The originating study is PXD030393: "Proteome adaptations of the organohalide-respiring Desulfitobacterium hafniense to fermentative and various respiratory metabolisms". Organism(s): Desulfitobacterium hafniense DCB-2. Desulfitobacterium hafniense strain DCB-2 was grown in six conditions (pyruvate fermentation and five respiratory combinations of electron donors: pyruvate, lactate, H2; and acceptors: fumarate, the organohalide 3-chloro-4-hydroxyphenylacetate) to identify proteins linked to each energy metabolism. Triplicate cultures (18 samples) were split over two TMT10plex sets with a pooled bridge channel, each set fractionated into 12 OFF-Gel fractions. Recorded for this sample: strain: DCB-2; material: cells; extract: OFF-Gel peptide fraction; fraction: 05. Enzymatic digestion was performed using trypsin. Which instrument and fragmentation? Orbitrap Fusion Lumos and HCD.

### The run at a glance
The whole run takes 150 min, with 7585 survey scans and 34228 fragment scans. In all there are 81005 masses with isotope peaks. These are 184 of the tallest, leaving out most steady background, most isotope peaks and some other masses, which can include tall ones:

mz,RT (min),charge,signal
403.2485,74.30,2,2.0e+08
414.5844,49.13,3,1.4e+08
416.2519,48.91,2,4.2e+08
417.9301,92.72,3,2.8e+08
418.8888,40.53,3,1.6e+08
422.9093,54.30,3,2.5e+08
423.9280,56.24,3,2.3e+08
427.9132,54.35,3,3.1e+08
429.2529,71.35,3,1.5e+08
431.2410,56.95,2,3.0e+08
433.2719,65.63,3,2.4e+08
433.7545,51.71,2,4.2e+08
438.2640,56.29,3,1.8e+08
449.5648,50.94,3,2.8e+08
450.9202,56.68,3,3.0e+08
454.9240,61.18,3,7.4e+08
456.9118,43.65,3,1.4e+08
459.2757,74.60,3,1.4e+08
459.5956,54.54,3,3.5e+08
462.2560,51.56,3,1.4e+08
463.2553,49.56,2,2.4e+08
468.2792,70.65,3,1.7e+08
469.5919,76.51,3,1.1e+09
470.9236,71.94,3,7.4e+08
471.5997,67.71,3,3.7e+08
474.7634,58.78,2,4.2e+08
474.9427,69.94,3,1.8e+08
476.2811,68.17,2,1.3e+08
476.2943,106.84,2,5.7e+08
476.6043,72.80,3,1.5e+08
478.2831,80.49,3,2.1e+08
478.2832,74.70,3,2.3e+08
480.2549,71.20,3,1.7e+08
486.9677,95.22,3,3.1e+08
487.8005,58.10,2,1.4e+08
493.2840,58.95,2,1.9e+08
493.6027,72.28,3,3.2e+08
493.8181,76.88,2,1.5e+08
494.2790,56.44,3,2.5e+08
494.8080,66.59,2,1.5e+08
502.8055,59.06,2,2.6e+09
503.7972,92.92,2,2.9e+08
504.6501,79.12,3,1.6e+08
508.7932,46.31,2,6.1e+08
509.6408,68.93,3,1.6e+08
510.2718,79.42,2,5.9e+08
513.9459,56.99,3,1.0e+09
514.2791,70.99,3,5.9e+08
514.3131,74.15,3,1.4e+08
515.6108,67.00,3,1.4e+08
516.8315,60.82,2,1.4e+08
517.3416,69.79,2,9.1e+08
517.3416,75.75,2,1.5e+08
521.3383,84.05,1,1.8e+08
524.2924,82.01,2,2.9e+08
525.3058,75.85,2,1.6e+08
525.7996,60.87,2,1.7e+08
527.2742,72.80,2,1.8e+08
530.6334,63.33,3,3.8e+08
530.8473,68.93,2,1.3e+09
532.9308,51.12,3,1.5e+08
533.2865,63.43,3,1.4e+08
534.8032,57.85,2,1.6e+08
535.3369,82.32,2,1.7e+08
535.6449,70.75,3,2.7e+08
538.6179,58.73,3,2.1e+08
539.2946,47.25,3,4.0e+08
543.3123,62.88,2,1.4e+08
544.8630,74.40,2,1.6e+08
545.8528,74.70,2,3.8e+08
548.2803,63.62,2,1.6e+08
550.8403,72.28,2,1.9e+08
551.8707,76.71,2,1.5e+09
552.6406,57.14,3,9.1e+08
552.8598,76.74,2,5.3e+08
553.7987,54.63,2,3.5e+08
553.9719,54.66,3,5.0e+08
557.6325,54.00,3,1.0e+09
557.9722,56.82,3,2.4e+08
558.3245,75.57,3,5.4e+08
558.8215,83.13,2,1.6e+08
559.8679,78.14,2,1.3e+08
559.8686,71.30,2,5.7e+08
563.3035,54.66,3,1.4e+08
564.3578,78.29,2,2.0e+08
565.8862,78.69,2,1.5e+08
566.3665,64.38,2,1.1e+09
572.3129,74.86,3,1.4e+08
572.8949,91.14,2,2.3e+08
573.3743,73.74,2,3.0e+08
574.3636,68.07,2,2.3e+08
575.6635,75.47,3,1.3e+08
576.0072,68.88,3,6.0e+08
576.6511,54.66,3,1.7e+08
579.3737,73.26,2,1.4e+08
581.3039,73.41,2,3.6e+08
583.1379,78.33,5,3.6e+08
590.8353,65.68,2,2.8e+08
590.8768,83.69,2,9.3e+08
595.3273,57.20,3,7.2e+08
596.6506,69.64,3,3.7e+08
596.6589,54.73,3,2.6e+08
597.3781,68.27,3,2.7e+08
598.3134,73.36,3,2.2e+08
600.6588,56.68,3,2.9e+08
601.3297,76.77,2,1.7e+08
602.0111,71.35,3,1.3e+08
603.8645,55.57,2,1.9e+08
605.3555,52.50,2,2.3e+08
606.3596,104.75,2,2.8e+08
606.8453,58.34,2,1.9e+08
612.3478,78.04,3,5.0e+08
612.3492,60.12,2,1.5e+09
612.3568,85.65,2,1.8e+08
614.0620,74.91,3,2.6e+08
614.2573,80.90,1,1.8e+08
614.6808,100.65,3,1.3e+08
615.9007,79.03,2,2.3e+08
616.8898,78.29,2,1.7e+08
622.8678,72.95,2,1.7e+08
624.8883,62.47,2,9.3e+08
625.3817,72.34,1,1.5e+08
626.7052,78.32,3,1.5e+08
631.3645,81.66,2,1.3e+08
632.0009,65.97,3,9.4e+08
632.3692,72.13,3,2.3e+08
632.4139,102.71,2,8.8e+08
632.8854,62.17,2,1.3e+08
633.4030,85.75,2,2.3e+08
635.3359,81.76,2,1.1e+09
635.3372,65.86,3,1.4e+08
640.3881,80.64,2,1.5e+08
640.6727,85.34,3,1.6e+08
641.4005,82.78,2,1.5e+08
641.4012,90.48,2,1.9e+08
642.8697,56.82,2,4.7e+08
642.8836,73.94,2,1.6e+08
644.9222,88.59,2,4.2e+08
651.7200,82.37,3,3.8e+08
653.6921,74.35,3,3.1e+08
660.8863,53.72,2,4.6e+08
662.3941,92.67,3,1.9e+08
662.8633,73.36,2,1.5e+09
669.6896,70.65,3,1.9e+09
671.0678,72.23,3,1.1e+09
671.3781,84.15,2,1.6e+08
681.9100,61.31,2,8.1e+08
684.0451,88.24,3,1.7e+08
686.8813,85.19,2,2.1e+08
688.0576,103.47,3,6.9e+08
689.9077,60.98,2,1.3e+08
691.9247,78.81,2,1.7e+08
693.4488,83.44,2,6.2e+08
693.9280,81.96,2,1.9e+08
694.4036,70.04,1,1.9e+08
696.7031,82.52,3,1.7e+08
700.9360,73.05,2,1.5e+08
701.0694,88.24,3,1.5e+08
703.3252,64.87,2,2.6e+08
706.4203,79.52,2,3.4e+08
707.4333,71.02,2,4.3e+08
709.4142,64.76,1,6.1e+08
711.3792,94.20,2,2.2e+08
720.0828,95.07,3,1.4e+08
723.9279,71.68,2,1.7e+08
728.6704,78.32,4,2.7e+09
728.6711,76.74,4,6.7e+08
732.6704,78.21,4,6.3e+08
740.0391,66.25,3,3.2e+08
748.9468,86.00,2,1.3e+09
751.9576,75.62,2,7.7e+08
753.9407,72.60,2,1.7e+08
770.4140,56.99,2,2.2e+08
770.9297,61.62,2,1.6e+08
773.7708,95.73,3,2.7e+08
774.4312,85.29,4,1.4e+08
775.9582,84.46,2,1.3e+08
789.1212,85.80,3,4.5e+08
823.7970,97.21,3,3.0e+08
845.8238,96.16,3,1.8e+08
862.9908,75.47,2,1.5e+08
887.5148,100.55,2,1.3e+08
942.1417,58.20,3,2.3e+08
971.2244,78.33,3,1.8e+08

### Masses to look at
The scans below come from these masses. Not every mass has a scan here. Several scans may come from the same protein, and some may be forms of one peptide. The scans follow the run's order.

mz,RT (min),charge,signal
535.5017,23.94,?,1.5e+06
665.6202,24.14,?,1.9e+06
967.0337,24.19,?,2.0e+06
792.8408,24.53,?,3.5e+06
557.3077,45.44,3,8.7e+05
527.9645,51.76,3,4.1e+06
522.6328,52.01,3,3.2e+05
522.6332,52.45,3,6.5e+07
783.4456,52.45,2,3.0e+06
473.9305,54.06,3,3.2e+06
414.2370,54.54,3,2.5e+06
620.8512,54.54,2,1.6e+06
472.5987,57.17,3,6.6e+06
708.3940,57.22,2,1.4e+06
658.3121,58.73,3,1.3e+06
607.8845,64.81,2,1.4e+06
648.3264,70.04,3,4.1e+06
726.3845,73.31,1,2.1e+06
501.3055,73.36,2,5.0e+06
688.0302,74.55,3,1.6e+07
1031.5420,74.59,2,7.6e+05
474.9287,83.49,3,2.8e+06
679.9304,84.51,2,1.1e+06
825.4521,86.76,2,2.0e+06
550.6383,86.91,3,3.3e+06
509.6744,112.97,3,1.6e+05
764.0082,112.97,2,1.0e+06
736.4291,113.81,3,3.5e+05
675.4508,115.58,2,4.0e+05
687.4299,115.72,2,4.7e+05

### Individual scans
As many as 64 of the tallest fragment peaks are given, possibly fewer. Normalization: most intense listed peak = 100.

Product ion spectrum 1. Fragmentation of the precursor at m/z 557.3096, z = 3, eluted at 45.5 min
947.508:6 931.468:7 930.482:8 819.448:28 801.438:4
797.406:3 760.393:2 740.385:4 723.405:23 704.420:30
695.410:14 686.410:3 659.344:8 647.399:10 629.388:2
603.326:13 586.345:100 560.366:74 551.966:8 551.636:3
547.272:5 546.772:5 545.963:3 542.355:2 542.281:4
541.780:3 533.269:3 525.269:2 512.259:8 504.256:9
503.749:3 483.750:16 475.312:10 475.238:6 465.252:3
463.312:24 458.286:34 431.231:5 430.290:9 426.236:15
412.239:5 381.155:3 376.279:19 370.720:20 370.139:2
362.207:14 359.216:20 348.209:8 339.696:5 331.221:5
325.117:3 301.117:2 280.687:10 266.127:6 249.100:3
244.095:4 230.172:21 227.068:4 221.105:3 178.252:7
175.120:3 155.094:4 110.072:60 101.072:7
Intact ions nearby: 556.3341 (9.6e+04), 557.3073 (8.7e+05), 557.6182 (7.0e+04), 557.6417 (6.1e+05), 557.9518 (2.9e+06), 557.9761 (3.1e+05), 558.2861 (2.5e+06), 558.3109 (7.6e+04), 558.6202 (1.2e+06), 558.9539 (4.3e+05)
What each peak is: y1 376.28; y2 463.31; y3 560.37; y3++ 280.69; y4 647.40; y5 704.42; y6 819.45; y7 947.51; b1 359.22; b2 458.29; b3 586.35; b4 723.41; b4++ 362.21; b5++ 426.24; b6++ 483.75; b7++ 512.26; y3-H2O 542.36; y4-H2O 629.39; y5-H2O 686.41; y6-H2O 801.44; y7-NH3 930.48; y7-H2O++ 465.25; b6-NH3++ 475.24; b7-NH3++ 503.75; b8-H2O++ 546.77; a1 331.22; a2 430.29; a4 695.41; precursor-NH3+++ 551.64; QD internal 244.10; QH internal 266.13; QDG internal 301.12; HQD internal 381.16; imm. Q 101.07; imm. H 110.07; cleaved tag 230.17; b8-H2O++ isotope 547.27
Suggested sequence: (tmt)-EVQHQDGSPSK(tmt)
Certainty: very high
Probable second peptide in the scan: (tmt)-SDIDTNGHVNNTR, charge 3, m/z 557.95; its peaks: y1 175.12; y4 504.26; y5 603.33; y6 740.39; y7 797.41

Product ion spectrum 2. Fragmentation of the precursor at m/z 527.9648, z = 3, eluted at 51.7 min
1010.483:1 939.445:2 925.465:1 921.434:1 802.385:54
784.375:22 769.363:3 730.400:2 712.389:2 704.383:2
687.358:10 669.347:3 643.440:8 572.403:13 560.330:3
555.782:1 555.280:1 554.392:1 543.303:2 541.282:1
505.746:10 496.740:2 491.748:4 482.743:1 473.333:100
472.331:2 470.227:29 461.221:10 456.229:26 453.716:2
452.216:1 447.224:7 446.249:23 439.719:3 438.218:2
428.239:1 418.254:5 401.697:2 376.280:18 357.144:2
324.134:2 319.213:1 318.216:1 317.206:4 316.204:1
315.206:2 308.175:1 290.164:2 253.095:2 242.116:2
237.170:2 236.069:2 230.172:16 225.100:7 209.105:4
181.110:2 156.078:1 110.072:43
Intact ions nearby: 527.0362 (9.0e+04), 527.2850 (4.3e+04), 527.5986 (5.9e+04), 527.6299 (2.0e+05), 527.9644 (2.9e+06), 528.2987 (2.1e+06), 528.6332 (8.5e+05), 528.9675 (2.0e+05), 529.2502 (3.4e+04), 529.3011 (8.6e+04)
What each peak is: y1 376.28; y2 473.33; y2++ 237.17; y3 572.40; y4 643.44; b1 317.21; b2 446.25; b4 687.36; b5 802.39; b6 939.45; b6++ 470.23; b7 1010.48; b7++ 505.75; b8++ 555.28; y3-H2O 554.39; b2-H2O 428.24; b3-H2O 541.28; b4-H2O 669.35; b5-H2O 784.38; b6-H2O 921.43; b6-H2O++ 461.22; b7-H2O++ 496.74; a2 418.25; HA-CO internal 181.11; HA internal 209.11; DH-CO internal 225.10; P(ox)Q internal 242.12; DH internal 253.10; HAV internal 308.18; DHA internal 324.13; P(ox)QD internal 357.14; imm. H 110.07; cleaved tag 230.17; b8++ isotope 555.78
Suggested sequence: (tmt)-SEP(ox)QDHAVPK(tmt)
Certainty: low

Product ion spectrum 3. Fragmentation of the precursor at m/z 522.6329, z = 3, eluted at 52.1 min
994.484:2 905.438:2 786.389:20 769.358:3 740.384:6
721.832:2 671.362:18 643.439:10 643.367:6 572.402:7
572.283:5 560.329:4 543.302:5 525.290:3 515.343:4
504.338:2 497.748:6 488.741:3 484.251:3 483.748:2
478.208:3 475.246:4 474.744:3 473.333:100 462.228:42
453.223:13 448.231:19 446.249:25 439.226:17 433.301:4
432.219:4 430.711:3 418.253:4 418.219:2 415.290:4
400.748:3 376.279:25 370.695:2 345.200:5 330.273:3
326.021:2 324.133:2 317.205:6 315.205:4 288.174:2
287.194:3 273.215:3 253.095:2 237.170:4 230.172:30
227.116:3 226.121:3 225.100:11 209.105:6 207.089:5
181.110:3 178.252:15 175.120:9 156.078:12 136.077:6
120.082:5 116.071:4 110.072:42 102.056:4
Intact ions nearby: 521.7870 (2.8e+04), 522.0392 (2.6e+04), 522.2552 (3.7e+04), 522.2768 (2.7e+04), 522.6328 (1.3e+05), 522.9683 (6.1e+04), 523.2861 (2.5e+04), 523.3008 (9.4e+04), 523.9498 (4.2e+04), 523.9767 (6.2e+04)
What each peak is: y1 376.28; y2 473.33; y2++ 237.17; y3 572.40; y4 643.44; b1 317.21; b2 446.25; b3 543.30; b4 671.36; b5 786.39; b6++ 462.23; b7 994.48; b7++ 497.75; b3-H2O 525.29; b5-NH3 769.36; b6-H2O 905.44; b6-H2O++ 453.22; b7-H2O++ 488.74; a2 418.25; a4 643.37; HA-CO internal 181.11; HA internal 209.11; DH-CO internal 225.10; PQ internal 226.12; DH internal 253.10; DHA internal 324.13; PQDH internal 478.21; imm. E 102.06; imm. H 110.07; cleaved tag 230.17
Suggested sequence: (tmt)-SEPQDHAVPK(tmt)
Certainty: very high

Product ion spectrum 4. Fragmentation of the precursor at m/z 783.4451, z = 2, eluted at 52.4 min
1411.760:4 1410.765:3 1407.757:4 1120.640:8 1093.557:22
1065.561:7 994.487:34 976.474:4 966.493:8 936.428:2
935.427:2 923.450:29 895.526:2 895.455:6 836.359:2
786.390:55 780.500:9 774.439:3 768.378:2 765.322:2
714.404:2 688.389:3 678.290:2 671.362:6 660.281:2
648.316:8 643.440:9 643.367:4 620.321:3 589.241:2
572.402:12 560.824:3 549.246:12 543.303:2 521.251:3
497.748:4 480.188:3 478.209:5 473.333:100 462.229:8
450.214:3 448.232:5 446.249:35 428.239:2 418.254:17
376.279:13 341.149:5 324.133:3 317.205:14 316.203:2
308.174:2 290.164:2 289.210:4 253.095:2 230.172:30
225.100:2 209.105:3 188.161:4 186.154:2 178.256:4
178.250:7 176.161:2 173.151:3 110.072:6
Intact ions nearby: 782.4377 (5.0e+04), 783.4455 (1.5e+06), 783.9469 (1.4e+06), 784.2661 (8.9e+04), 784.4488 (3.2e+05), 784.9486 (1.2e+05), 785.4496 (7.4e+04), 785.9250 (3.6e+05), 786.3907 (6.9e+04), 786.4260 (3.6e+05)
The same neutral mass as scan 3, at another charge and at about the same time. The peaks in common include scan 3's b5, b6++, b7, b7++, y1, y2, y3 and y4.
What each peak is: y1 376.28; y2 473.33; y3 572.40; y4 643.44; y5 780.50; y6 895.53; y8 1120.64; y8++ 560.82; b1 317.21; b2 446.25; b3 543.30; b4 671.36; b5 786.39; b6 923.45; b6++ 462.23; b7 994.49; b7++ 497.75; b8 1093.56; b2-H2O 428.24; b5-H2O 768.38; b7-H2O 976.47; a1 289.21; a2 418.25; a4 643.37; a6 895.46; a7 966.49; a8 1065.56; precursor-H2O++ 774.44; HA internal 209.11; DH-CO internal 225.10; DH internal 253.10; HAV internal 308.17; DHA internal 324.13; PQD internal 341.15; PQDH internal 478.21; PQDHA internal 549.25; PQDHAV internal 648.32; imm. H 110.07; cleaved tag 230.17
Suggested sequence: (tmt)-SEPQDHAVPK(tmt)
Certainty: very high

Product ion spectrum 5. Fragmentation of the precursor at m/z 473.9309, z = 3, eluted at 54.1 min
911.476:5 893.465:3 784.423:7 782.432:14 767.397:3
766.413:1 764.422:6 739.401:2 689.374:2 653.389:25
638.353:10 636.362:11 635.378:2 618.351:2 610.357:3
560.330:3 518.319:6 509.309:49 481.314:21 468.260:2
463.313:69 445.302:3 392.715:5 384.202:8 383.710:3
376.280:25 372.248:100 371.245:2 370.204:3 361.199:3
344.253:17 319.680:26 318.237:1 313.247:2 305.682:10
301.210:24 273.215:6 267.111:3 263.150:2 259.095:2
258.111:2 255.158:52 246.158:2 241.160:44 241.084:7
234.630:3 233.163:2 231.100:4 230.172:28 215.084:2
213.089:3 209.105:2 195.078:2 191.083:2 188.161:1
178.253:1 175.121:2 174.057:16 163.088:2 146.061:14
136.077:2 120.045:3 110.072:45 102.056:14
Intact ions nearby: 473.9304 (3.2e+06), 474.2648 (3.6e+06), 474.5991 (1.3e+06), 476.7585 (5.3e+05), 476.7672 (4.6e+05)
What each peak is: y1 376.28; y2 463.31; y3 653.39; y4 782.43; y5 911.48; b1 301.21; b2 372.25; b3 509.31; b3++ 255.16; b4 638.35; b4++ 319.68; b5 767.40; b5++ 384.20; y2-H2O 445.30; y3-H2O 635.38; y3-NH3 636.36; y4-H2O 764.42; y5-H2O 893.47; a1 273.22; a2 344.25; a3 481.31; a4 610.36; a5 739.40; precursor-NH3+++ 468.26; AH internal 209.11; EE-CO internal 231.10; EE-H2O internal 241.08; EE internal 259.10; HE internal 267.11; imm. E 102.06; imm. H 110.07; cleaved tag 230.17
Suggested sequence: (tmt)-AAHEEW(kyn)SK(tmt)
Certainty: high

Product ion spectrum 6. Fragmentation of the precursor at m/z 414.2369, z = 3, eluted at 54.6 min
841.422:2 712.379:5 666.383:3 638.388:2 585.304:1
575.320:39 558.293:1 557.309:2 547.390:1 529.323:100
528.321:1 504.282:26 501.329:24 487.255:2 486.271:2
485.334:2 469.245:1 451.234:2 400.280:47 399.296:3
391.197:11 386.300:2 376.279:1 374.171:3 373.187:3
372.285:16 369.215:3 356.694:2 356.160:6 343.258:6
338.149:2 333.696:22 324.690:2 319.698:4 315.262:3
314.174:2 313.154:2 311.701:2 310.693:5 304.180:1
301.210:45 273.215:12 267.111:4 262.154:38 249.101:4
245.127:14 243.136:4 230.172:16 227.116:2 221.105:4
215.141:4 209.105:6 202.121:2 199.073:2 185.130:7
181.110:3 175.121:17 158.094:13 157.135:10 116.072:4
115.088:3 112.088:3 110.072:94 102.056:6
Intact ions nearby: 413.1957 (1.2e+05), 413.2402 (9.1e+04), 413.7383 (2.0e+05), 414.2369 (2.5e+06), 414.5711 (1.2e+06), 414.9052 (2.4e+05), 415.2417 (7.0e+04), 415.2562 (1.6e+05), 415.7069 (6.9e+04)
What each peak is: y1 175.12; y2 262.15; y3 391.20; y4 504.28; y5 575.32; y6 712.38; y6++ 356.69; y7 841.42; b1 301.21; b2 400.28; b3 529.32; b4 666.38; b4++ 333.70; b5++ 369.22; y1-NH3 158.09; y2-NH3 245.13; y3-H2O 373.19; y3-NH3 374.17; y4-H2O 486.27; y4-NH3 487.26; y5-H2O 557.31; y5-NH3 558.29; b4-H2O++ 324.69; a1 273.22; a2 372.29; a3 501.33; a4 638.39; AL-CO internal 157.14; HA-CO internal 181.11; AL internal 185.13; HA internal 209.11; LE-CO internal 215.14; LE internal 243.14; EH-H2O internal 249.10; EH internal 267.11; ALE internal 314.17; EHA internal 338.15; EHAL internal 451.23; imm. E 102.06; imm. H 110.07; imm. R-NH3 112.09; cleaved tag 230.17
Suggested sequence: (tmt)-AVEHALESR
Certainty: very high

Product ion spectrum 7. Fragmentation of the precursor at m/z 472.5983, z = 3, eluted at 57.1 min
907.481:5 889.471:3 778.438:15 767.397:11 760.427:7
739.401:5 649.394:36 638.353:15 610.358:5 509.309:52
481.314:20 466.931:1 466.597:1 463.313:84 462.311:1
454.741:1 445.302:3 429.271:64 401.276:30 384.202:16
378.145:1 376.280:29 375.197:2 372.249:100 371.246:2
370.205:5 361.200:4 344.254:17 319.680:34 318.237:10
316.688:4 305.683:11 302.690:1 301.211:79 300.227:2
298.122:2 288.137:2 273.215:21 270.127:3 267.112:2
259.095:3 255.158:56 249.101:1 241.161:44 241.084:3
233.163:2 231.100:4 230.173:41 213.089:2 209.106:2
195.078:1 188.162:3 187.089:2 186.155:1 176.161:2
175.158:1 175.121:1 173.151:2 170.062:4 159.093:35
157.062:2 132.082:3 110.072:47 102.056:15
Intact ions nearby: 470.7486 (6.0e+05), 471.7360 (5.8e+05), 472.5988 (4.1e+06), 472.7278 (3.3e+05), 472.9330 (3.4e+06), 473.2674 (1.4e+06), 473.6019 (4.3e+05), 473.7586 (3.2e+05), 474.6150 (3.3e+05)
Compared with scan 5, the neutral mass is about 4.00 Da lighter. Recurring here: that scan's b3, b3++, b4, b4++, b5, b5++, y1 and y2. Shifted by that mass: scan 5's y3 to 649.39, y4 to 778.44, y5 to 907.48.
What each peak is: y1 376.28; y2 463.31; y3 649.39; y4 778.44; y5 907.48; b1 301.21; b2 372.25; b3 509.31; b3++ 255.16; b4 638.35; b4++ 319.68; b5 767.40; b5++ 384.20; y2-H2O 445.30; y3-NH3++ 316.69; y4-H2O 760.43; y5-H2O 889.47; b5-H2O++ 375.20; a1 273.22; a2 344.25; a3 481.31; a4 610.36; a5 739.40; precursor-H2O+++ 466.60; AH internal 209.11; EE-CO internal 231.10; EE-H2O internal 241.08; HE-H2O internal 249.10; EE internal 259.10; HE internal 267.11; imm. E 102.06; imm. H 110.07; imm. W 159.09; cleaved tag 230.17; precursor-H2O+++ isotope 466.93
Suggested sequence: (tmt)-AAHEEWSK(tmt)
Certainty: very high

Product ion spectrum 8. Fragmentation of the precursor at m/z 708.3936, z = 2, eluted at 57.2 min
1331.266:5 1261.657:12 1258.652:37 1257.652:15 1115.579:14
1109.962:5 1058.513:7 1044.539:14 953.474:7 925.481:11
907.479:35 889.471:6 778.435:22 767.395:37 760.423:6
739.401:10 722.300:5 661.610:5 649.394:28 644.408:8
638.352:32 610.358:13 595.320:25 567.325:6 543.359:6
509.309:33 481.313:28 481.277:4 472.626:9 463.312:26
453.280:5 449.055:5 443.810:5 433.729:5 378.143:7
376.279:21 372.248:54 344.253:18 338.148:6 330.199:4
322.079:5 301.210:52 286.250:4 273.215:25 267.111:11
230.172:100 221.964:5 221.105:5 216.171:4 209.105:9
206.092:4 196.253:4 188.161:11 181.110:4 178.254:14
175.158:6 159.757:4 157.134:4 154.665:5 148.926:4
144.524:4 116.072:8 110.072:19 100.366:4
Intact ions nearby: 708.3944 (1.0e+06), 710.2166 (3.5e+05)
The same neutral mass as scan 7, at another charge and at about the same time. The peaks in common include that scan's b3, b4, b5, y1, y2, y3, y4 and y5.
What each peak is: y1 376.28; y2 463.31; y3 649.39; y4 778.44; y5 907.48; y6 1044.54; y7 1115.58; b1 301.21; b2 372.25; b3 509.31; b4 638.35; b5 767.40; b6 953.47; y4-H2O 760.42; y5-H2O 889.47; a1 273.22; a2 344.25; a3 481.31; a4 610.36; a5 739.40; a6 925.48; AH-CO internal 181.11; AH internal 209.11; HE internal 267.11; AHE internal 338.15; imm. H 110.07; cleaved tag 230.17
Suggested sequence: (tmt)-AAHEEWSK(tmt)
Certainty: very high

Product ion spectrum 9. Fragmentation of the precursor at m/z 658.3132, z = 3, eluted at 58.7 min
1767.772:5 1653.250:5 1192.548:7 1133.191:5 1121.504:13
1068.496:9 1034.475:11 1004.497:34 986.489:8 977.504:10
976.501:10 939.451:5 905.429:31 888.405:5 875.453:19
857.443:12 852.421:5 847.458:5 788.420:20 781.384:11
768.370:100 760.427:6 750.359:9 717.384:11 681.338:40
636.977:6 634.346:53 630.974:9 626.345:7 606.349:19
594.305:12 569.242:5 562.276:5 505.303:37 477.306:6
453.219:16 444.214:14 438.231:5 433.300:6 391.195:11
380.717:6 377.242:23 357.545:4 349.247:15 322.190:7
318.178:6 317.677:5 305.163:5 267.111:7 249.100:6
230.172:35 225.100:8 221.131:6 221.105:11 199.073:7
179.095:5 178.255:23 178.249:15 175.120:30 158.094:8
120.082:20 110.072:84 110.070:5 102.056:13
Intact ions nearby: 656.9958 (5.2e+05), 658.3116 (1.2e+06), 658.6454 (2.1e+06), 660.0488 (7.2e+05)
What each peak is: y1 175.12; y2 322.19; y5 594.31; y6 681.34; y7 768.37; y8 905.43; y8++ 453.22; y9 1034.48; y10 1121.50; y11 1192.55; b1 377.24; b2 505.30; b3 634.35; b4 781.38; b5 852.42; b6 939.45; b7 1068.50; y1-NH3 158.09; y2-NH3 305.16; y7-H2O 750.36; y8-NH3 888.41; y8-H2O++ 444.21; b4-CH4SO 717.38; b5-CH4SO 788.42; b6-CH4SO 875.45; b7-CH4SO 1004.50; a1 349.25; a2 477.31; a3 606.35; precursor-CH4SO+++ 636.98; HS internal 225.10; EH-H2O internal 249.10; EH internal 267.11; imm. E 102.06; imm. H 110.07; imm. F 120.08; cleaved tag 230.17
Suggested sequence: (tmt)-FQEM(ox)ASEHSSGNTFR
Certainty: very high

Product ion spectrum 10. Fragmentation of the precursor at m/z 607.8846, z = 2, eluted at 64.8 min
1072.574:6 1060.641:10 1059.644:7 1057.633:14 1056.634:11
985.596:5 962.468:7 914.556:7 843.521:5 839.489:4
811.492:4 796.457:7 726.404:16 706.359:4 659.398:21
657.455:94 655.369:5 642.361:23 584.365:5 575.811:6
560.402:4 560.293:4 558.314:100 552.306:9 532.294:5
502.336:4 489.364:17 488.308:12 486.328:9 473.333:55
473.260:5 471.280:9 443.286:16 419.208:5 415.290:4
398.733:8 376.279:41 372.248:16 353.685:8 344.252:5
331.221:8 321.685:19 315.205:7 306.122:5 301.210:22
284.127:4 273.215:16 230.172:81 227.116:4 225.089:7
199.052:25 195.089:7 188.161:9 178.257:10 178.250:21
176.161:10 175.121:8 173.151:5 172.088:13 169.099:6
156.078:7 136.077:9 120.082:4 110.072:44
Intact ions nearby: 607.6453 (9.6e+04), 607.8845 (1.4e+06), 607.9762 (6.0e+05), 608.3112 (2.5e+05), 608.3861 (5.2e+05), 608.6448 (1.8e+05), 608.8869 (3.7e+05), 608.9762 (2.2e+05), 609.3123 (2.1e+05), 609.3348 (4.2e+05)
What each peak is: y1 376.28; y2 489.36; y3 560.40; y4 657.46; y6 843.52; y7 914.56; b1 301.21; b2 372.25; b3 443.29; b4 558.31; b5 655.37; b6 726.40; b7 839.49; a1 273.22; a2 344.25; a3 415.29; a7 811.49; ADP internal 284.13; cleaved tag 230.17
Suggested sequence: (tmt)-AAADPAIK(tmt)
Certainty: very high

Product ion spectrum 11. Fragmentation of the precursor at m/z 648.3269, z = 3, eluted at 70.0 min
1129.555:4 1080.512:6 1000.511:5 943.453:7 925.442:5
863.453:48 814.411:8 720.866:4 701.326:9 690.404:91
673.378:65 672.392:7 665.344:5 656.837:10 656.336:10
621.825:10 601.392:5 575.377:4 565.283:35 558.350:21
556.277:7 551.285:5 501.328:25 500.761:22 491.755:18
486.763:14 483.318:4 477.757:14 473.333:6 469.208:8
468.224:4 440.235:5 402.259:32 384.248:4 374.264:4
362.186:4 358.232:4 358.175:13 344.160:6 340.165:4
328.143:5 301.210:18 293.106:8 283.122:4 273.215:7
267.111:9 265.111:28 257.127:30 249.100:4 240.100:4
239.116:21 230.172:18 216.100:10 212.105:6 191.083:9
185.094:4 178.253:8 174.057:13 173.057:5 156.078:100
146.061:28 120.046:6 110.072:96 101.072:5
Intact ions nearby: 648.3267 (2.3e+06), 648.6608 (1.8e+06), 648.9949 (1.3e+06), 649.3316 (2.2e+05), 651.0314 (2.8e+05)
What each peak is: no assignments
Suggested sequence: unidentified

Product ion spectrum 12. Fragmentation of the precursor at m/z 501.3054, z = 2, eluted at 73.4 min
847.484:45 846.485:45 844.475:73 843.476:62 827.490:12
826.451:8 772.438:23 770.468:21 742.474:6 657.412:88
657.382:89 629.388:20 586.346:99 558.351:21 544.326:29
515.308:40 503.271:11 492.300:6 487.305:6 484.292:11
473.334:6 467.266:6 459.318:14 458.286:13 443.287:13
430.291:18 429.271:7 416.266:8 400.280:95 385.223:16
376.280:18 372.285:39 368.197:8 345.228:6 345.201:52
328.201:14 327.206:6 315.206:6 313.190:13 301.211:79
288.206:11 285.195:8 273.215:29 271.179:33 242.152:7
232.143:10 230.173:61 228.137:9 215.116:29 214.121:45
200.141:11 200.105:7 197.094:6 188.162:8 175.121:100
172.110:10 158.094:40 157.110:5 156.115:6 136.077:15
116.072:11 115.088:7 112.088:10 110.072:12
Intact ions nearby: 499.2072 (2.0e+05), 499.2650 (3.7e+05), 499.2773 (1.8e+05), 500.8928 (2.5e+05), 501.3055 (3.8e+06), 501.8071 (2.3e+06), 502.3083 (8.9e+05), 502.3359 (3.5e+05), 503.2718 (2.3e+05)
What each peak is: y1 175.12; y2 232.14; y3 345.23; y4 416.27; y5 487.31; y6 544.33; y7 657.41; b1 345.20; b2 458.29; b3 515.31; b4 586.35; b5 657.38; b6 770.47; b7 827.49; y1-H2O 157.11; y1-NH3 158.09; y2-NH3 215.12; y3-NH3 328.20; a2 430.29; a4 558.35; a5 629.39; a6 742.47; precursor-H2O++ 492.30; GAA internal 200.11; LGA internal 242.15; LGAA internal 313.19; imm. R-NH3 112.09; cleaved tag 230.17
Suggested sequence: (tmt)-DLGAALGR
Certainty: very high

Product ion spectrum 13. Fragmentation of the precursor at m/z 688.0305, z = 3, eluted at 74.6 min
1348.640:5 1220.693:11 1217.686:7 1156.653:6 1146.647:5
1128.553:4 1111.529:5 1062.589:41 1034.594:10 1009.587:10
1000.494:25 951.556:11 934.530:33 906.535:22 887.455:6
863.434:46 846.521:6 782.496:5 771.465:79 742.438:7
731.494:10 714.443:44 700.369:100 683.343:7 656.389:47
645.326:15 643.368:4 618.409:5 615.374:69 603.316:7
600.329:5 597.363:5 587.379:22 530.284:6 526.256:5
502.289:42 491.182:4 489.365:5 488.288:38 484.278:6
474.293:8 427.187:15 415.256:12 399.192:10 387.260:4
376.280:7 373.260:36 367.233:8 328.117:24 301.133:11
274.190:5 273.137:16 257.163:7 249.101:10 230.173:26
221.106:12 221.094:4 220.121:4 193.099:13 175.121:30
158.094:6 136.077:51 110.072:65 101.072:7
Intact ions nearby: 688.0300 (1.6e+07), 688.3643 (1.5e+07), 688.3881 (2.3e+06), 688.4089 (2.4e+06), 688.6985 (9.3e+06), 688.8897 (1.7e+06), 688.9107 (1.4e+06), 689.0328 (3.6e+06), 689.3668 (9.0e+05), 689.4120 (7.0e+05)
What each peak is: y1 175.12; y2 274.19; y3 373.26; y4 488.29; y5 603.32; y6 700.37; y7 863.43; y8 1000.49; y9 1128.55; y11 1348.64; b2 415.26; b3 502.29; b4 615.37; b5 714.44; b6 771.47; b7 934.53; b8 1062.59; b9++ 600.33; y1-NH3 158.09; y2-NH3 257.16; y6-NH3 683.34; y9-NH3 1111.53; b3-H2O 484.28; b4-H2O 597.36; a2 387.26; a3 474.29; a4 587.38; a7 906.54; a8 1034.59; GY-CO internal 193.10; GY internal 221.09; HY-CO internal 273.14; HY internal 301.13; PDD internal 328.12; PDDV internal 427.19; YPDD internal 491.18; PDDVV internal 526.26; imm. Q 101.07; imm. H 110.07; imm. Y 136.08; cleaved tag 230.17
Suggested sequence: (tmt)-GQSLVGYQHYPDDVVR
Certainty: very high
Probable second peptide in the scan: (tmt)-HYDIELK(tmt), charge 2, m/z 688.41; its peaks: y1 376.28; y2 489.37; y3 618.41; b3 645.33; y4 731.49; y5 846.52; b5 887.46; y6 1009.59

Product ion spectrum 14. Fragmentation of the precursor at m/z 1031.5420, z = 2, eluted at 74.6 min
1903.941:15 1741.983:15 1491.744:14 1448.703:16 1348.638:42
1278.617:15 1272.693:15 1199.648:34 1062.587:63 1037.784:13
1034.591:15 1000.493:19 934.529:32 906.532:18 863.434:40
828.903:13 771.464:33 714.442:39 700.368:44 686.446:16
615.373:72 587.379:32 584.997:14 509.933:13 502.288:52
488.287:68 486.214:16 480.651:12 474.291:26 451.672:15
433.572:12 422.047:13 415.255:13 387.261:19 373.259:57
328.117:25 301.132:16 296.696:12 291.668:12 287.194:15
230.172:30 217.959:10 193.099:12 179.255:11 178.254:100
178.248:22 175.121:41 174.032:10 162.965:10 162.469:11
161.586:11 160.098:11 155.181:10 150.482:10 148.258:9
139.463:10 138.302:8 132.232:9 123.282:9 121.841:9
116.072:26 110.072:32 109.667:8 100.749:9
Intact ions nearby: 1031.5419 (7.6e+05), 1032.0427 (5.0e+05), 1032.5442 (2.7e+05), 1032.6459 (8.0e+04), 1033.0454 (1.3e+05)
The same neutral mass as scan 13, in a different charge state and at about the same time. Shared peaks include that scan's b8, y1, y3, y4, y6, y7, y8 and y11.
What each peak is: y1 175.12; y3 373.26; y4 488.29; y6 700.37; y7 863.43; y8 1000.49; y11 1348.64; b1 287.19; b2 415.26; b3 502.29; b4 615.37; b5 714.44; b6 771.46; b7 934.53; b8 1062.59; b9 1199.65; a2 387.26; a3 474.29; a4 587.38; a5 686.45; a7 906.53; a8 1034.59; HY internal 301.13; PDD internal 328.12; GYQH internal 486.21; imm. H 110.07; cleaved tag 230.17
Suggested sequence: (tmt)-GQSLVGYQHYPDDVVR
Certainty: very high

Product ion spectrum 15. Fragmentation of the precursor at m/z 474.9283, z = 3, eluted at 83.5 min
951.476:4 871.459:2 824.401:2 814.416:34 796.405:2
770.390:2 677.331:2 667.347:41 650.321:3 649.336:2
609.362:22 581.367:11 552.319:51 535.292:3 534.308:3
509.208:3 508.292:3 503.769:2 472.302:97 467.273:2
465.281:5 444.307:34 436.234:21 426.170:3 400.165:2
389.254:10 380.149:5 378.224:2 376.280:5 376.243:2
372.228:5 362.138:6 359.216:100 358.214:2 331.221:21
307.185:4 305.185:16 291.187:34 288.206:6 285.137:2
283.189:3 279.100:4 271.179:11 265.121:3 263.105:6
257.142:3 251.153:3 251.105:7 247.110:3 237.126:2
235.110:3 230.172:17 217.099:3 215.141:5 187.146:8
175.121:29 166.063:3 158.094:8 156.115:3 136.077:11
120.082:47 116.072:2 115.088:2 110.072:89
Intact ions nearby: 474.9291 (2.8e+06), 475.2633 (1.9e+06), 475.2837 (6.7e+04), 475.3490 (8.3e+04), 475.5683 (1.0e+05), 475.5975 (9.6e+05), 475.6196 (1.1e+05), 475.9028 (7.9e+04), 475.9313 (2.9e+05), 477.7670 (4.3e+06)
What each peak is: y1 175.12; y2 288.21; y3 389.25; y4 552.32; y5 667.35; y6 814.42; y7 951.48; b1 359.22; b2 472.30; b3 609.36; b3++ 305.19; b5 871.46; b5++ 436.23; y1-NH3 158.09; y2-NH3 271.18; y3-NH3 372.23; y4-H2O 534.31; y4-NH3 535.29; y5-H2O 649.34; y5-NH3 650.32; y6-H2O 796.41; a1 331.22; a2 444.31; a3 581.37; TL-CO internal 187.15; TL internal 215.14; FD-CO internal 235.11; YT-CO internal 237.13; YT-H2O internal 247.11; DY-CO internal 251.11; IH internal 251.15; HF-CO internal 257.14; FD internal 263.11; YT internal 265.12; DY internal 279.10; HF internal 285.14; DYT-H2O internal 362.14; DYT internal 380.15; HFD internal 400.17; FDY internal 426.17; imm. H 110.07; imm. F 120.08; imm. Y 136.08; cleaved tag 230.17
Suggested sequence: (tmt)-EIHFDYTLR
Certainty: very high

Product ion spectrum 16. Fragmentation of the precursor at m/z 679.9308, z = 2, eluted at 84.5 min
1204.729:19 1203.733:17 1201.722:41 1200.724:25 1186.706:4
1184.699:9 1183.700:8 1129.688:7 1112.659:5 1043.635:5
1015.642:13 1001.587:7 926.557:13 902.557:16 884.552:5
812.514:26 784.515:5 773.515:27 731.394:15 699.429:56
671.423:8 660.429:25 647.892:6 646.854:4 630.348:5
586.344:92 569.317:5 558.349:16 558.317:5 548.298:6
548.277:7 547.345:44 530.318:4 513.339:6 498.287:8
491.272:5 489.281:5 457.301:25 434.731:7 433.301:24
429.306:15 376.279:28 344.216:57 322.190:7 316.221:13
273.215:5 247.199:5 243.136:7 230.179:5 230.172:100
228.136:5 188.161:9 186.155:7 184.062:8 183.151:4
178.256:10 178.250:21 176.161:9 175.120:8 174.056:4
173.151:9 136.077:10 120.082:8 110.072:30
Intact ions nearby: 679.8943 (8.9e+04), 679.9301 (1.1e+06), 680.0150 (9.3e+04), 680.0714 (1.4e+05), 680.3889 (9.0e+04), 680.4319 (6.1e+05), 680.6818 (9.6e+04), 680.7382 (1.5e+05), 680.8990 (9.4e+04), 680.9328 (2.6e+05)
What each peak is: y1 376.28; y2 433.30; y3 547.35; y4 660.43; y5 773.52; y6 902.56; y7 1015.64; b1 344.22; b2 457.30; b3 586.34; b4 699.43; b5 812.51; b6 926.56; y3-NH3 530.32; y6-H2O 884.55; b3-NH3 569.32; a1 316.22; a2 429.31; a3 558.35; a5 784.52; IN internal 228.14; LE internal 243.14; cleaved tag 230.17
Suggested sequence: (tmt)-NLELINGK(tmt)
Certainty: very high

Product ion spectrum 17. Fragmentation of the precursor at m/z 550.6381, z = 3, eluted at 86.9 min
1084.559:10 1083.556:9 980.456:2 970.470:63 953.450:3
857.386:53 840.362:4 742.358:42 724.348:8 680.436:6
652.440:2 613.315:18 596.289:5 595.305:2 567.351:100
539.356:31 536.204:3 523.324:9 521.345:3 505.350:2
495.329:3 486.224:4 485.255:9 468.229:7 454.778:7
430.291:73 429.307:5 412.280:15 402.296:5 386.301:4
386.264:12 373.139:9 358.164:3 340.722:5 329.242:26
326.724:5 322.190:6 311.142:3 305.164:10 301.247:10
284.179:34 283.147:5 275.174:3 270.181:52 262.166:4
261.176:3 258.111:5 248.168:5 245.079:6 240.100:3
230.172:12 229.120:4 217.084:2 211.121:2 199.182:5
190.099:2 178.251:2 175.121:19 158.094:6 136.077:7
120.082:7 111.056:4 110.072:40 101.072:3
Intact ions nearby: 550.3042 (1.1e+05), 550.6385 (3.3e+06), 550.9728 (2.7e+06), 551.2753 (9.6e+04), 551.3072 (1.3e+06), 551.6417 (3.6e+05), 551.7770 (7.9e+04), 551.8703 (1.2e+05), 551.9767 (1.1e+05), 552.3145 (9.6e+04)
What each peak is: y1 175.12; y2 322.19; y3 485.26; y4 613.32; y5 742.36; y6 857.39; y7 970.47; y8 1083.56; b1 329.24; b2 430.29; b3 567.35; b3++ 284.18; b4 680.44; b4++ 340.72; b6++ 454.78; y1-NH3 158.09; y2-NH3 305.16; y3-NH3 468.23; y4-H2O 595.31; y4-NH3 596.29; y5-H2O 724.35; y6-NH3 840.36; y7-NH3 953.45; b2-H2O 412.28; b3-H2O++ 275.17; a1 301.25; a2 402.30; a3 539.36; a4 652.44; DE-CO internal 217.08; LD internal 229.12; EQ-H2O internal 240.10; DE internal 245.08; EQ internal 258.11; YF-CO internal 283.15; YF internal 311.14; LDE internal 358.16; DEQ internal 373.14; LDEQ internal 486.22; DEQY internal 536.20; imm. Q 101.07; imm. H 110.07; imm. F 120.08; imm. Y 136.08; cleaved tag 230.17; y8 isotope 1084.56
Suggested sequence: (tmt)-VTHILDEQYFR
Certainty: very high

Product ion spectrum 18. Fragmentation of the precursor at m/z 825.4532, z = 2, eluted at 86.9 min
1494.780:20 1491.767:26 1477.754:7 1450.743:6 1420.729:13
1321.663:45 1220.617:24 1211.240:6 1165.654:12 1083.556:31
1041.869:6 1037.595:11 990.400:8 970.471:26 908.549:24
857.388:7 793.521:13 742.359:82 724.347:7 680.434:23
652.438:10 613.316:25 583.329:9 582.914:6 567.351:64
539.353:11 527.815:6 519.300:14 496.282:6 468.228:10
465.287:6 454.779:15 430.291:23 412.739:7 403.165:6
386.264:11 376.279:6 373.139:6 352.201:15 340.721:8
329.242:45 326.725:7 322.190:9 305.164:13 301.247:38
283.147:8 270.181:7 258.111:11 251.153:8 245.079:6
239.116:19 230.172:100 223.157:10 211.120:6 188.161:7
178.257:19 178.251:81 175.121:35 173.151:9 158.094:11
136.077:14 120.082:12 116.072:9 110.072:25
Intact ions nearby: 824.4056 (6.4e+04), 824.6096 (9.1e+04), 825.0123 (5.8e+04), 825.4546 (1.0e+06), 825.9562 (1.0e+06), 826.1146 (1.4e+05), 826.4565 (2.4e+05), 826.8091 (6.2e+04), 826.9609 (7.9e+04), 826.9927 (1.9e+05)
The same neutral mass as scan 17, at another charge and at about the same time. Recurring here: that scan's b6++, y1, y2, y4, y5, y6, y7 and y8.
What each peak is: y1 175.12; y2 322.19; y4 613.32; y5 742.36; y6 857.39; y7 970.47; y8 1083.56; y9 1220.62; y10 1321.66; b1 329.24; b2 430.29; b3 567.35; b4 680.43; b5 793.52; b6 908.55; b6++ 454.78; b7 1037.60; b7++ 519.30; b8 1165.65; b8++ 583.33; y1-NH3 158.09; y2-NH3 305.16; y3-NH3 468.23; y5-H2O 724.35; a1 301.25; a3 539.35; a4 652.44; TH-CO internal 211.12; HI-CO internal 223.16; TH internal 239.12; DE internal 245.08; HI internal 251.15; EQ internal 258.11; THI internal 352.20; DEQ internal 373.14; THIL internal 465.29; imm. H 110.07; imm. F 120.08; imm. Y 136.08; cleaved tag 230.17
Suggested sequence: (tmt)-VTHILDEQYFR
Certainty: very high

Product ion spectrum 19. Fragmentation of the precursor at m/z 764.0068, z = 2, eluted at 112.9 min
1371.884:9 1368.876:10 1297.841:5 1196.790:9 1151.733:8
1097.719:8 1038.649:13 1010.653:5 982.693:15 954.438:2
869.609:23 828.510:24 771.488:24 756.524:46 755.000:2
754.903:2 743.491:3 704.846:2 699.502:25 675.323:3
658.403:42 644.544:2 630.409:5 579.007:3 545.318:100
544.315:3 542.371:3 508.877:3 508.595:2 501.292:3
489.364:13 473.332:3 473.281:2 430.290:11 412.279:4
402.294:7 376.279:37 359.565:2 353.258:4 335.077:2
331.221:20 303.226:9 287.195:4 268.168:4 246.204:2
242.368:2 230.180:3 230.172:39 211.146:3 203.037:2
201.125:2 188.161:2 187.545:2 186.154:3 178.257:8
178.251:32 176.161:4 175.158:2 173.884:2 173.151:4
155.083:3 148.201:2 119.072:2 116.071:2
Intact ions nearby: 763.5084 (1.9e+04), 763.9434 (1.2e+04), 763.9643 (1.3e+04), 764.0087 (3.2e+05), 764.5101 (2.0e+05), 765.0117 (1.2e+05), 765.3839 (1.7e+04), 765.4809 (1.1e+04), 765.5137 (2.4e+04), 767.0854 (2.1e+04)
What each peak is: y1 376.28; y2 489.36; y4 699.50; y5 756.52; y6 869.61; y7 982.69; y8 1097.72; y9 1196.79; b1 331.22; b2 430.29; b3 545.32; b4 658.40; b5 771.49; b6 828.51; b8 1038.65; b9 1151.73; b2-H2O 412.28; a1 303.23; a2 402.29; a4 630.41; a5 743.49; a8 1010.65; precursor-H2O++ 755.00; GP internal 155.08; PL internal 211.15; LGP internal 268.17; cleaved tag 230.17
Suggested sequence: (tmt)-TVDILGPLIK(tmt)
Certainty: very high

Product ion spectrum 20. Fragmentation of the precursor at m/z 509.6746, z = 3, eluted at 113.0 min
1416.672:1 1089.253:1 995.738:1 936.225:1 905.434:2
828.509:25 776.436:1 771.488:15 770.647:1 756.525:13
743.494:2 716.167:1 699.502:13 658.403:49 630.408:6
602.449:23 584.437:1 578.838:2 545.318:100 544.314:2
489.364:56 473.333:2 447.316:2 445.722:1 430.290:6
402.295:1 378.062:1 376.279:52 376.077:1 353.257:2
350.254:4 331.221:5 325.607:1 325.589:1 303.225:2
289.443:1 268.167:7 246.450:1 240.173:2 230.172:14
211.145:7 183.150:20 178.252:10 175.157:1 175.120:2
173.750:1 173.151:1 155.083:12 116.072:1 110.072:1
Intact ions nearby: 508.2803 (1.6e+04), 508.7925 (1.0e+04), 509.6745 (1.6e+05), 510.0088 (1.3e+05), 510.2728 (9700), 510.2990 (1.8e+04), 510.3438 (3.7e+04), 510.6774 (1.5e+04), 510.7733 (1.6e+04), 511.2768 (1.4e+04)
Same neutral mass as scan 19, in a different charge state and at about the same time. The peaks in common include scan 19's b3, b4, b5, b6, y1, y2, y4 and y5.
What each peak is: y1 376.28; y2 489.36; y3 602.45; y4 699.50; y4++ 350.25; y5 756.53; b1 331.22; b2 430.29; b3 545.32; b4 658.40; b5 771.49; b6 828.51; y3-H2O 584.44; a1 303.23; a2 402.30; a4 630.41; a5 743.49; GP internal 155.08; PL-CO internal 183.15; PL internal 211.15; LGP internal 268.17; cleaved tag 230.17
Suggested sequence: (tmt)-TVDILGPLIK(tmt)
Certainty: very high

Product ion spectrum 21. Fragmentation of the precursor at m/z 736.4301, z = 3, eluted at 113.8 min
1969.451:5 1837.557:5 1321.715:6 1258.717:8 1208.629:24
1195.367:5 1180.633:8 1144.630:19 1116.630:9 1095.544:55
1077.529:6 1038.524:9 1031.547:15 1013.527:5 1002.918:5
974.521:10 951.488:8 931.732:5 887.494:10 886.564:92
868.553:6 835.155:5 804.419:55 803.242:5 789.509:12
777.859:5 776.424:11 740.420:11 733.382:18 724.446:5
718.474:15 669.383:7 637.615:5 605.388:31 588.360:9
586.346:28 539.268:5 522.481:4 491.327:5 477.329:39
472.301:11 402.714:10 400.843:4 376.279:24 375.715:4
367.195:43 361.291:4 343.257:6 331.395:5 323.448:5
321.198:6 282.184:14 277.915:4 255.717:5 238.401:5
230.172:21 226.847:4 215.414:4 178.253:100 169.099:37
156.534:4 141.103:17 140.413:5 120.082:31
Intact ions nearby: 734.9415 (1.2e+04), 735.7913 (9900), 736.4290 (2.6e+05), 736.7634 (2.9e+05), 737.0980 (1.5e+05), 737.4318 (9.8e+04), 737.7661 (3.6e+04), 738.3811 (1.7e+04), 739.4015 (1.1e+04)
What each peak is: y1 376.28; y2 477.33; y3 605.39; y4 718.47; y5 789.51; y6 886.56; b1 343.26; b2 472.30; b3 586.35; b4 733.38; b5 804.42; b6 951.49; b7 1038.52; b8 1095.54; b9 1208.63; b10 1321.72; y3-NH3 588.36; y6-H2O 868.55; y7-H2O++ 491.33; b4-CH4SO 669.38; b5-CH4SO 740.42; b6-CH4SO 887.49; b7-CH4SO 974.52; b8-CH4SO 1031.55; b8-H2O 1077.53; b9-CH4SO 1144.63; a5 776.42; a9 1180.63; PA-CO internal 141.10; PA internal 169.10; IPA internal 282.18; imm. F 120.08; cleaved tag 230.17
Suggested sequence: (tmt)-IENM(ox)AFSGLIPALQTK(tmt)
Certainty: very high

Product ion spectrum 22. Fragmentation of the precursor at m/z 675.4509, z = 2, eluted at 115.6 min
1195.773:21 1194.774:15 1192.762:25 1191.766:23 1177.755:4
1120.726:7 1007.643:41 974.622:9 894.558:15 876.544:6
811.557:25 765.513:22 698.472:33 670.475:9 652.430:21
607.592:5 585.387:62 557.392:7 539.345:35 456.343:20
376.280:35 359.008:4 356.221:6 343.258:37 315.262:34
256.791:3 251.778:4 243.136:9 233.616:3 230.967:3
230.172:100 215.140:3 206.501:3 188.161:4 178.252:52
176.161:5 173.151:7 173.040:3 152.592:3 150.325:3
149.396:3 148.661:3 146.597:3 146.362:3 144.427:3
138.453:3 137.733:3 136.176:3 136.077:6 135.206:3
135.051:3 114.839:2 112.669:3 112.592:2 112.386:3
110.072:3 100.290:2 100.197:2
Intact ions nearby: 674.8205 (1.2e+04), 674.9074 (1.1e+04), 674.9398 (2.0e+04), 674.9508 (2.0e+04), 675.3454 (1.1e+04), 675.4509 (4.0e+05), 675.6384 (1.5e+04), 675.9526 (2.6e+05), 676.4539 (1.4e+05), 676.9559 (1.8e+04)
What each peak is: y1 376.28; y2 539.35; y3 652.43; y4 765.51; y5 894.56; y6 1007.64; b1 343.26; b2 456.34; b3 585.39; b4 698.47; b5 811.56; b6 974.62; y5-H2O 876.54; a1 315.26; a3 557.39; a4 670.48; LE-CO internal 215.14; LE internal 243.14; LEI internal 356.22; imm. Y 136.08; cleaved tag 230.17
Suggested sequence: (tmt)-ILEILYK(tmt)
Certainty: very high

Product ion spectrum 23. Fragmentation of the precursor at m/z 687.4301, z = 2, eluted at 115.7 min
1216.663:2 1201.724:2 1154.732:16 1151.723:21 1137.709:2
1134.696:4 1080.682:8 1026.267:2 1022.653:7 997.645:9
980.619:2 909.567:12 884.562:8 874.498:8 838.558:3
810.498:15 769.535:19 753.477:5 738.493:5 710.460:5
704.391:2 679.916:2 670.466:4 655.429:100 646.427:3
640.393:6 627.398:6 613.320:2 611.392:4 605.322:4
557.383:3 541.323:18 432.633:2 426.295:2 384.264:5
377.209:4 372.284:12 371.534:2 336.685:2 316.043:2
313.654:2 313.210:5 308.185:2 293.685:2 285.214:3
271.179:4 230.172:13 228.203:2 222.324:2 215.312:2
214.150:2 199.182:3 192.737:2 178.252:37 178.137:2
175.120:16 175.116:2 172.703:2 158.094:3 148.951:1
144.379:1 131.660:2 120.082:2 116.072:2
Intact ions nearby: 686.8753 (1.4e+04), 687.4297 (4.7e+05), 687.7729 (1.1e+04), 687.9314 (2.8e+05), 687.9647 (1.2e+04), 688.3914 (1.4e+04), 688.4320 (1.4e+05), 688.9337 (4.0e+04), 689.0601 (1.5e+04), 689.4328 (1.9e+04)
What each peak is: y1 175.12; y5 557.38; y6 670.47; y7 769.54; y8 884.56; y9 997.65; b1 377.21; b3 605.32; b4 704.39; b6 874.50; y1-NH3 158.09; y2-NH3 271.18; y3-NH3 384.26; y9-NH3 980.62; b2-CH4SO 426.30; b3-CH4SO 541.32; b4-CH4SO 640.39; b5-CH4SO 753.48; b6-CH4SO 810.50; b7-CH4SO 909.57; b8-CH4SO 1022.65; precursor-CH4SO++ 655.43; cleaved tag 230.17
Suggested sequence: (tmt)-M(ox)IDVLGVLIR
Certainty: very high

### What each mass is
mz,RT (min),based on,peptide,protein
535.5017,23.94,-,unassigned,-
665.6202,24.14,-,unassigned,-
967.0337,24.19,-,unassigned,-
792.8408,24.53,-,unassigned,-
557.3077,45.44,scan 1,(tmt)-EVQHQDGSPSK(tmt),"Transcriptional regulator, PadR-like family (B8G072)"
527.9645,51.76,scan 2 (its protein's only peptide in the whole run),(tmt)-SEP(ox)QDHAVPK(tmt) (uncertain),"Lipopolysaccharide assembly protein A domain-containing protein (B8FVN7), if the peptide is right (rests on one peptide)"
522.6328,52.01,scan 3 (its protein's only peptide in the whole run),(tmt)-SEPQDHAVPK(tmt),Lipopolysaccharide assembly protein A domain-containing protein (B8FVN7) (rests on one peptide)
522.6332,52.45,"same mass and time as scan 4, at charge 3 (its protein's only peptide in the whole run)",(tmt)-SEPQDHAVPK(tmt),Lipopolysaccharide assembly protein A domain-containing protein (B8FVN7) (rests on one peptide)
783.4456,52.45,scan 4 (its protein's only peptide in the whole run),(tmt)-SEPQDHAVPK(tmt),Lipopolysaccharide assembly protein A domain-containing protein (B8FVN7) (rests on one peptide)
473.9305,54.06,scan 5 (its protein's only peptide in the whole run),(tmt)-AAHEEW(kyn)SK(tmt),Flagellar assembly protein FliH (B8FTR4) (rests on one peptide)
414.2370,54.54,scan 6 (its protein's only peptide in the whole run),(tmt)-AVEHALESR,Orn/Lys/Arg decarboxylase major region (B8FY24) (rests on one peptide)
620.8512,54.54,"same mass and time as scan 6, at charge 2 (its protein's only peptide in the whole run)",(tmt)-AVEHALESR,Orn/Lys/Arg decarboxylase major region (B8FY24) (rests on one peptide)
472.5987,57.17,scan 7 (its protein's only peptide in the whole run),(tmt)-AAHEEWSK(tmt),Flagellar assembly protein FliH (B8FTR4) (rests on one peptide)
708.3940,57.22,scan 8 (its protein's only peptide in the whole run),(tmt)-AAHEEWSK(tmt),Flagellar assembly protein FliH (B8FTR4) (rests on one peptide)
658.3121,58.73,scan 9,(tmt)-FQEM(ox)ASEHSSGNTFR,"Transcriptional regulator, PadR-like family (B8G072)"
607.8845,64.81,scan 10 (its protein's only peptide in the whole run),(tmt)-AAADPAIK(tmt),PEP-utilising protein mobile region (B8FUH8) (rests on one peptide)
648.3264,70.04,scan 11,unassigned,-
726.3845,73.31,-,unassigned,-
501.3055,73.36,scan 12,(tmt)-DLGAALGR,Extracellular solute-binding protein family 3 (B8FRQ2)
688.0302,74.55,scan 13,(tmt)-GQSLVGYQHYPDDVVR,"Acetyl-CoA carboxylase, biotin carboxyl carrier protein (B8FQ65)"
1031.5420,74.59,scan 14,(tmt)-GQSLVGYQHYPDDVVR,"Acetyl-CoA carboxylase, biotin carboxyl carrier protein (B8FQ65)"
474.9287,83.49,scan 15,(tmt)-EIHFDYTLR,DNA mismatch repair protein MutS domain protein (B8FQS5)
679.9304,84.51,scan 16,(tmt)-NLELINGK(tmt),Putative ATP-dependent helicase (B8FT03)
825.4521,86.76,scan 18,(tmt)-VTHILDEQYFR,Dhaf_4252 (or a close relative)
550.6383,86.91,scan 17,(tmt)-VTHILDEQYFR,Dhaf_4252 (or a close relative)
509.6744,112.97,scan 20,(tmt)-TVDILGPLIK(tmt),Dhaf_4252 (or a close relative)
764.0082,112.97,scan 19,(tmt)-TVDILGPLIK(tmt),Dhaf_4252 (or a close relative)
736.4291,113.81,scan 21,(tmt)-IENM(ox)AFSGLIPALQTK(tmt),Extracellular solute-binding protein family 3 (B8FRQ2)
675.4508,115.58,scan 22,(tmt)-ILEILYK(tmt),Dhaf_4252 (or a close relative)
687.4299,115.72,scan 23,(tmt)-M(ox)IDVLGVLIR,Putative ATP-dependent helicase (B8FT03)

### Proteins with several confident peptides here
- Scans 1 and 9: 2 peptides of Transcriptional regulator, PadR-like family (Dhaf_3110, B8G072). These scans cover residues 56-66 and 291-305 of its 325 residues.
- Scans 12 and 21: 2 peptides of Extracellular solute-binding protein family 3 (Dhaf_3796, B8FRQ2). These scans cover residues 75-82 and 86-101 of its 281 residues.
- Scans 16 and 23: 2 peptides of Putative ATP-dependent helicase (Dhaf_4009, B8FT03). These scans cover residues 491-500 and 668-675 of its 677 residues.
- Scans 17, 18, 19, 20 and 22: 3 peptides of Putative pyruvate, phosphate dikinase regulatory protein (Dhaf_4252, B8FUI8). These scans cover residues 87-96, 112-122 and 262-268 of its 273 residues. Each could also come from a close relative.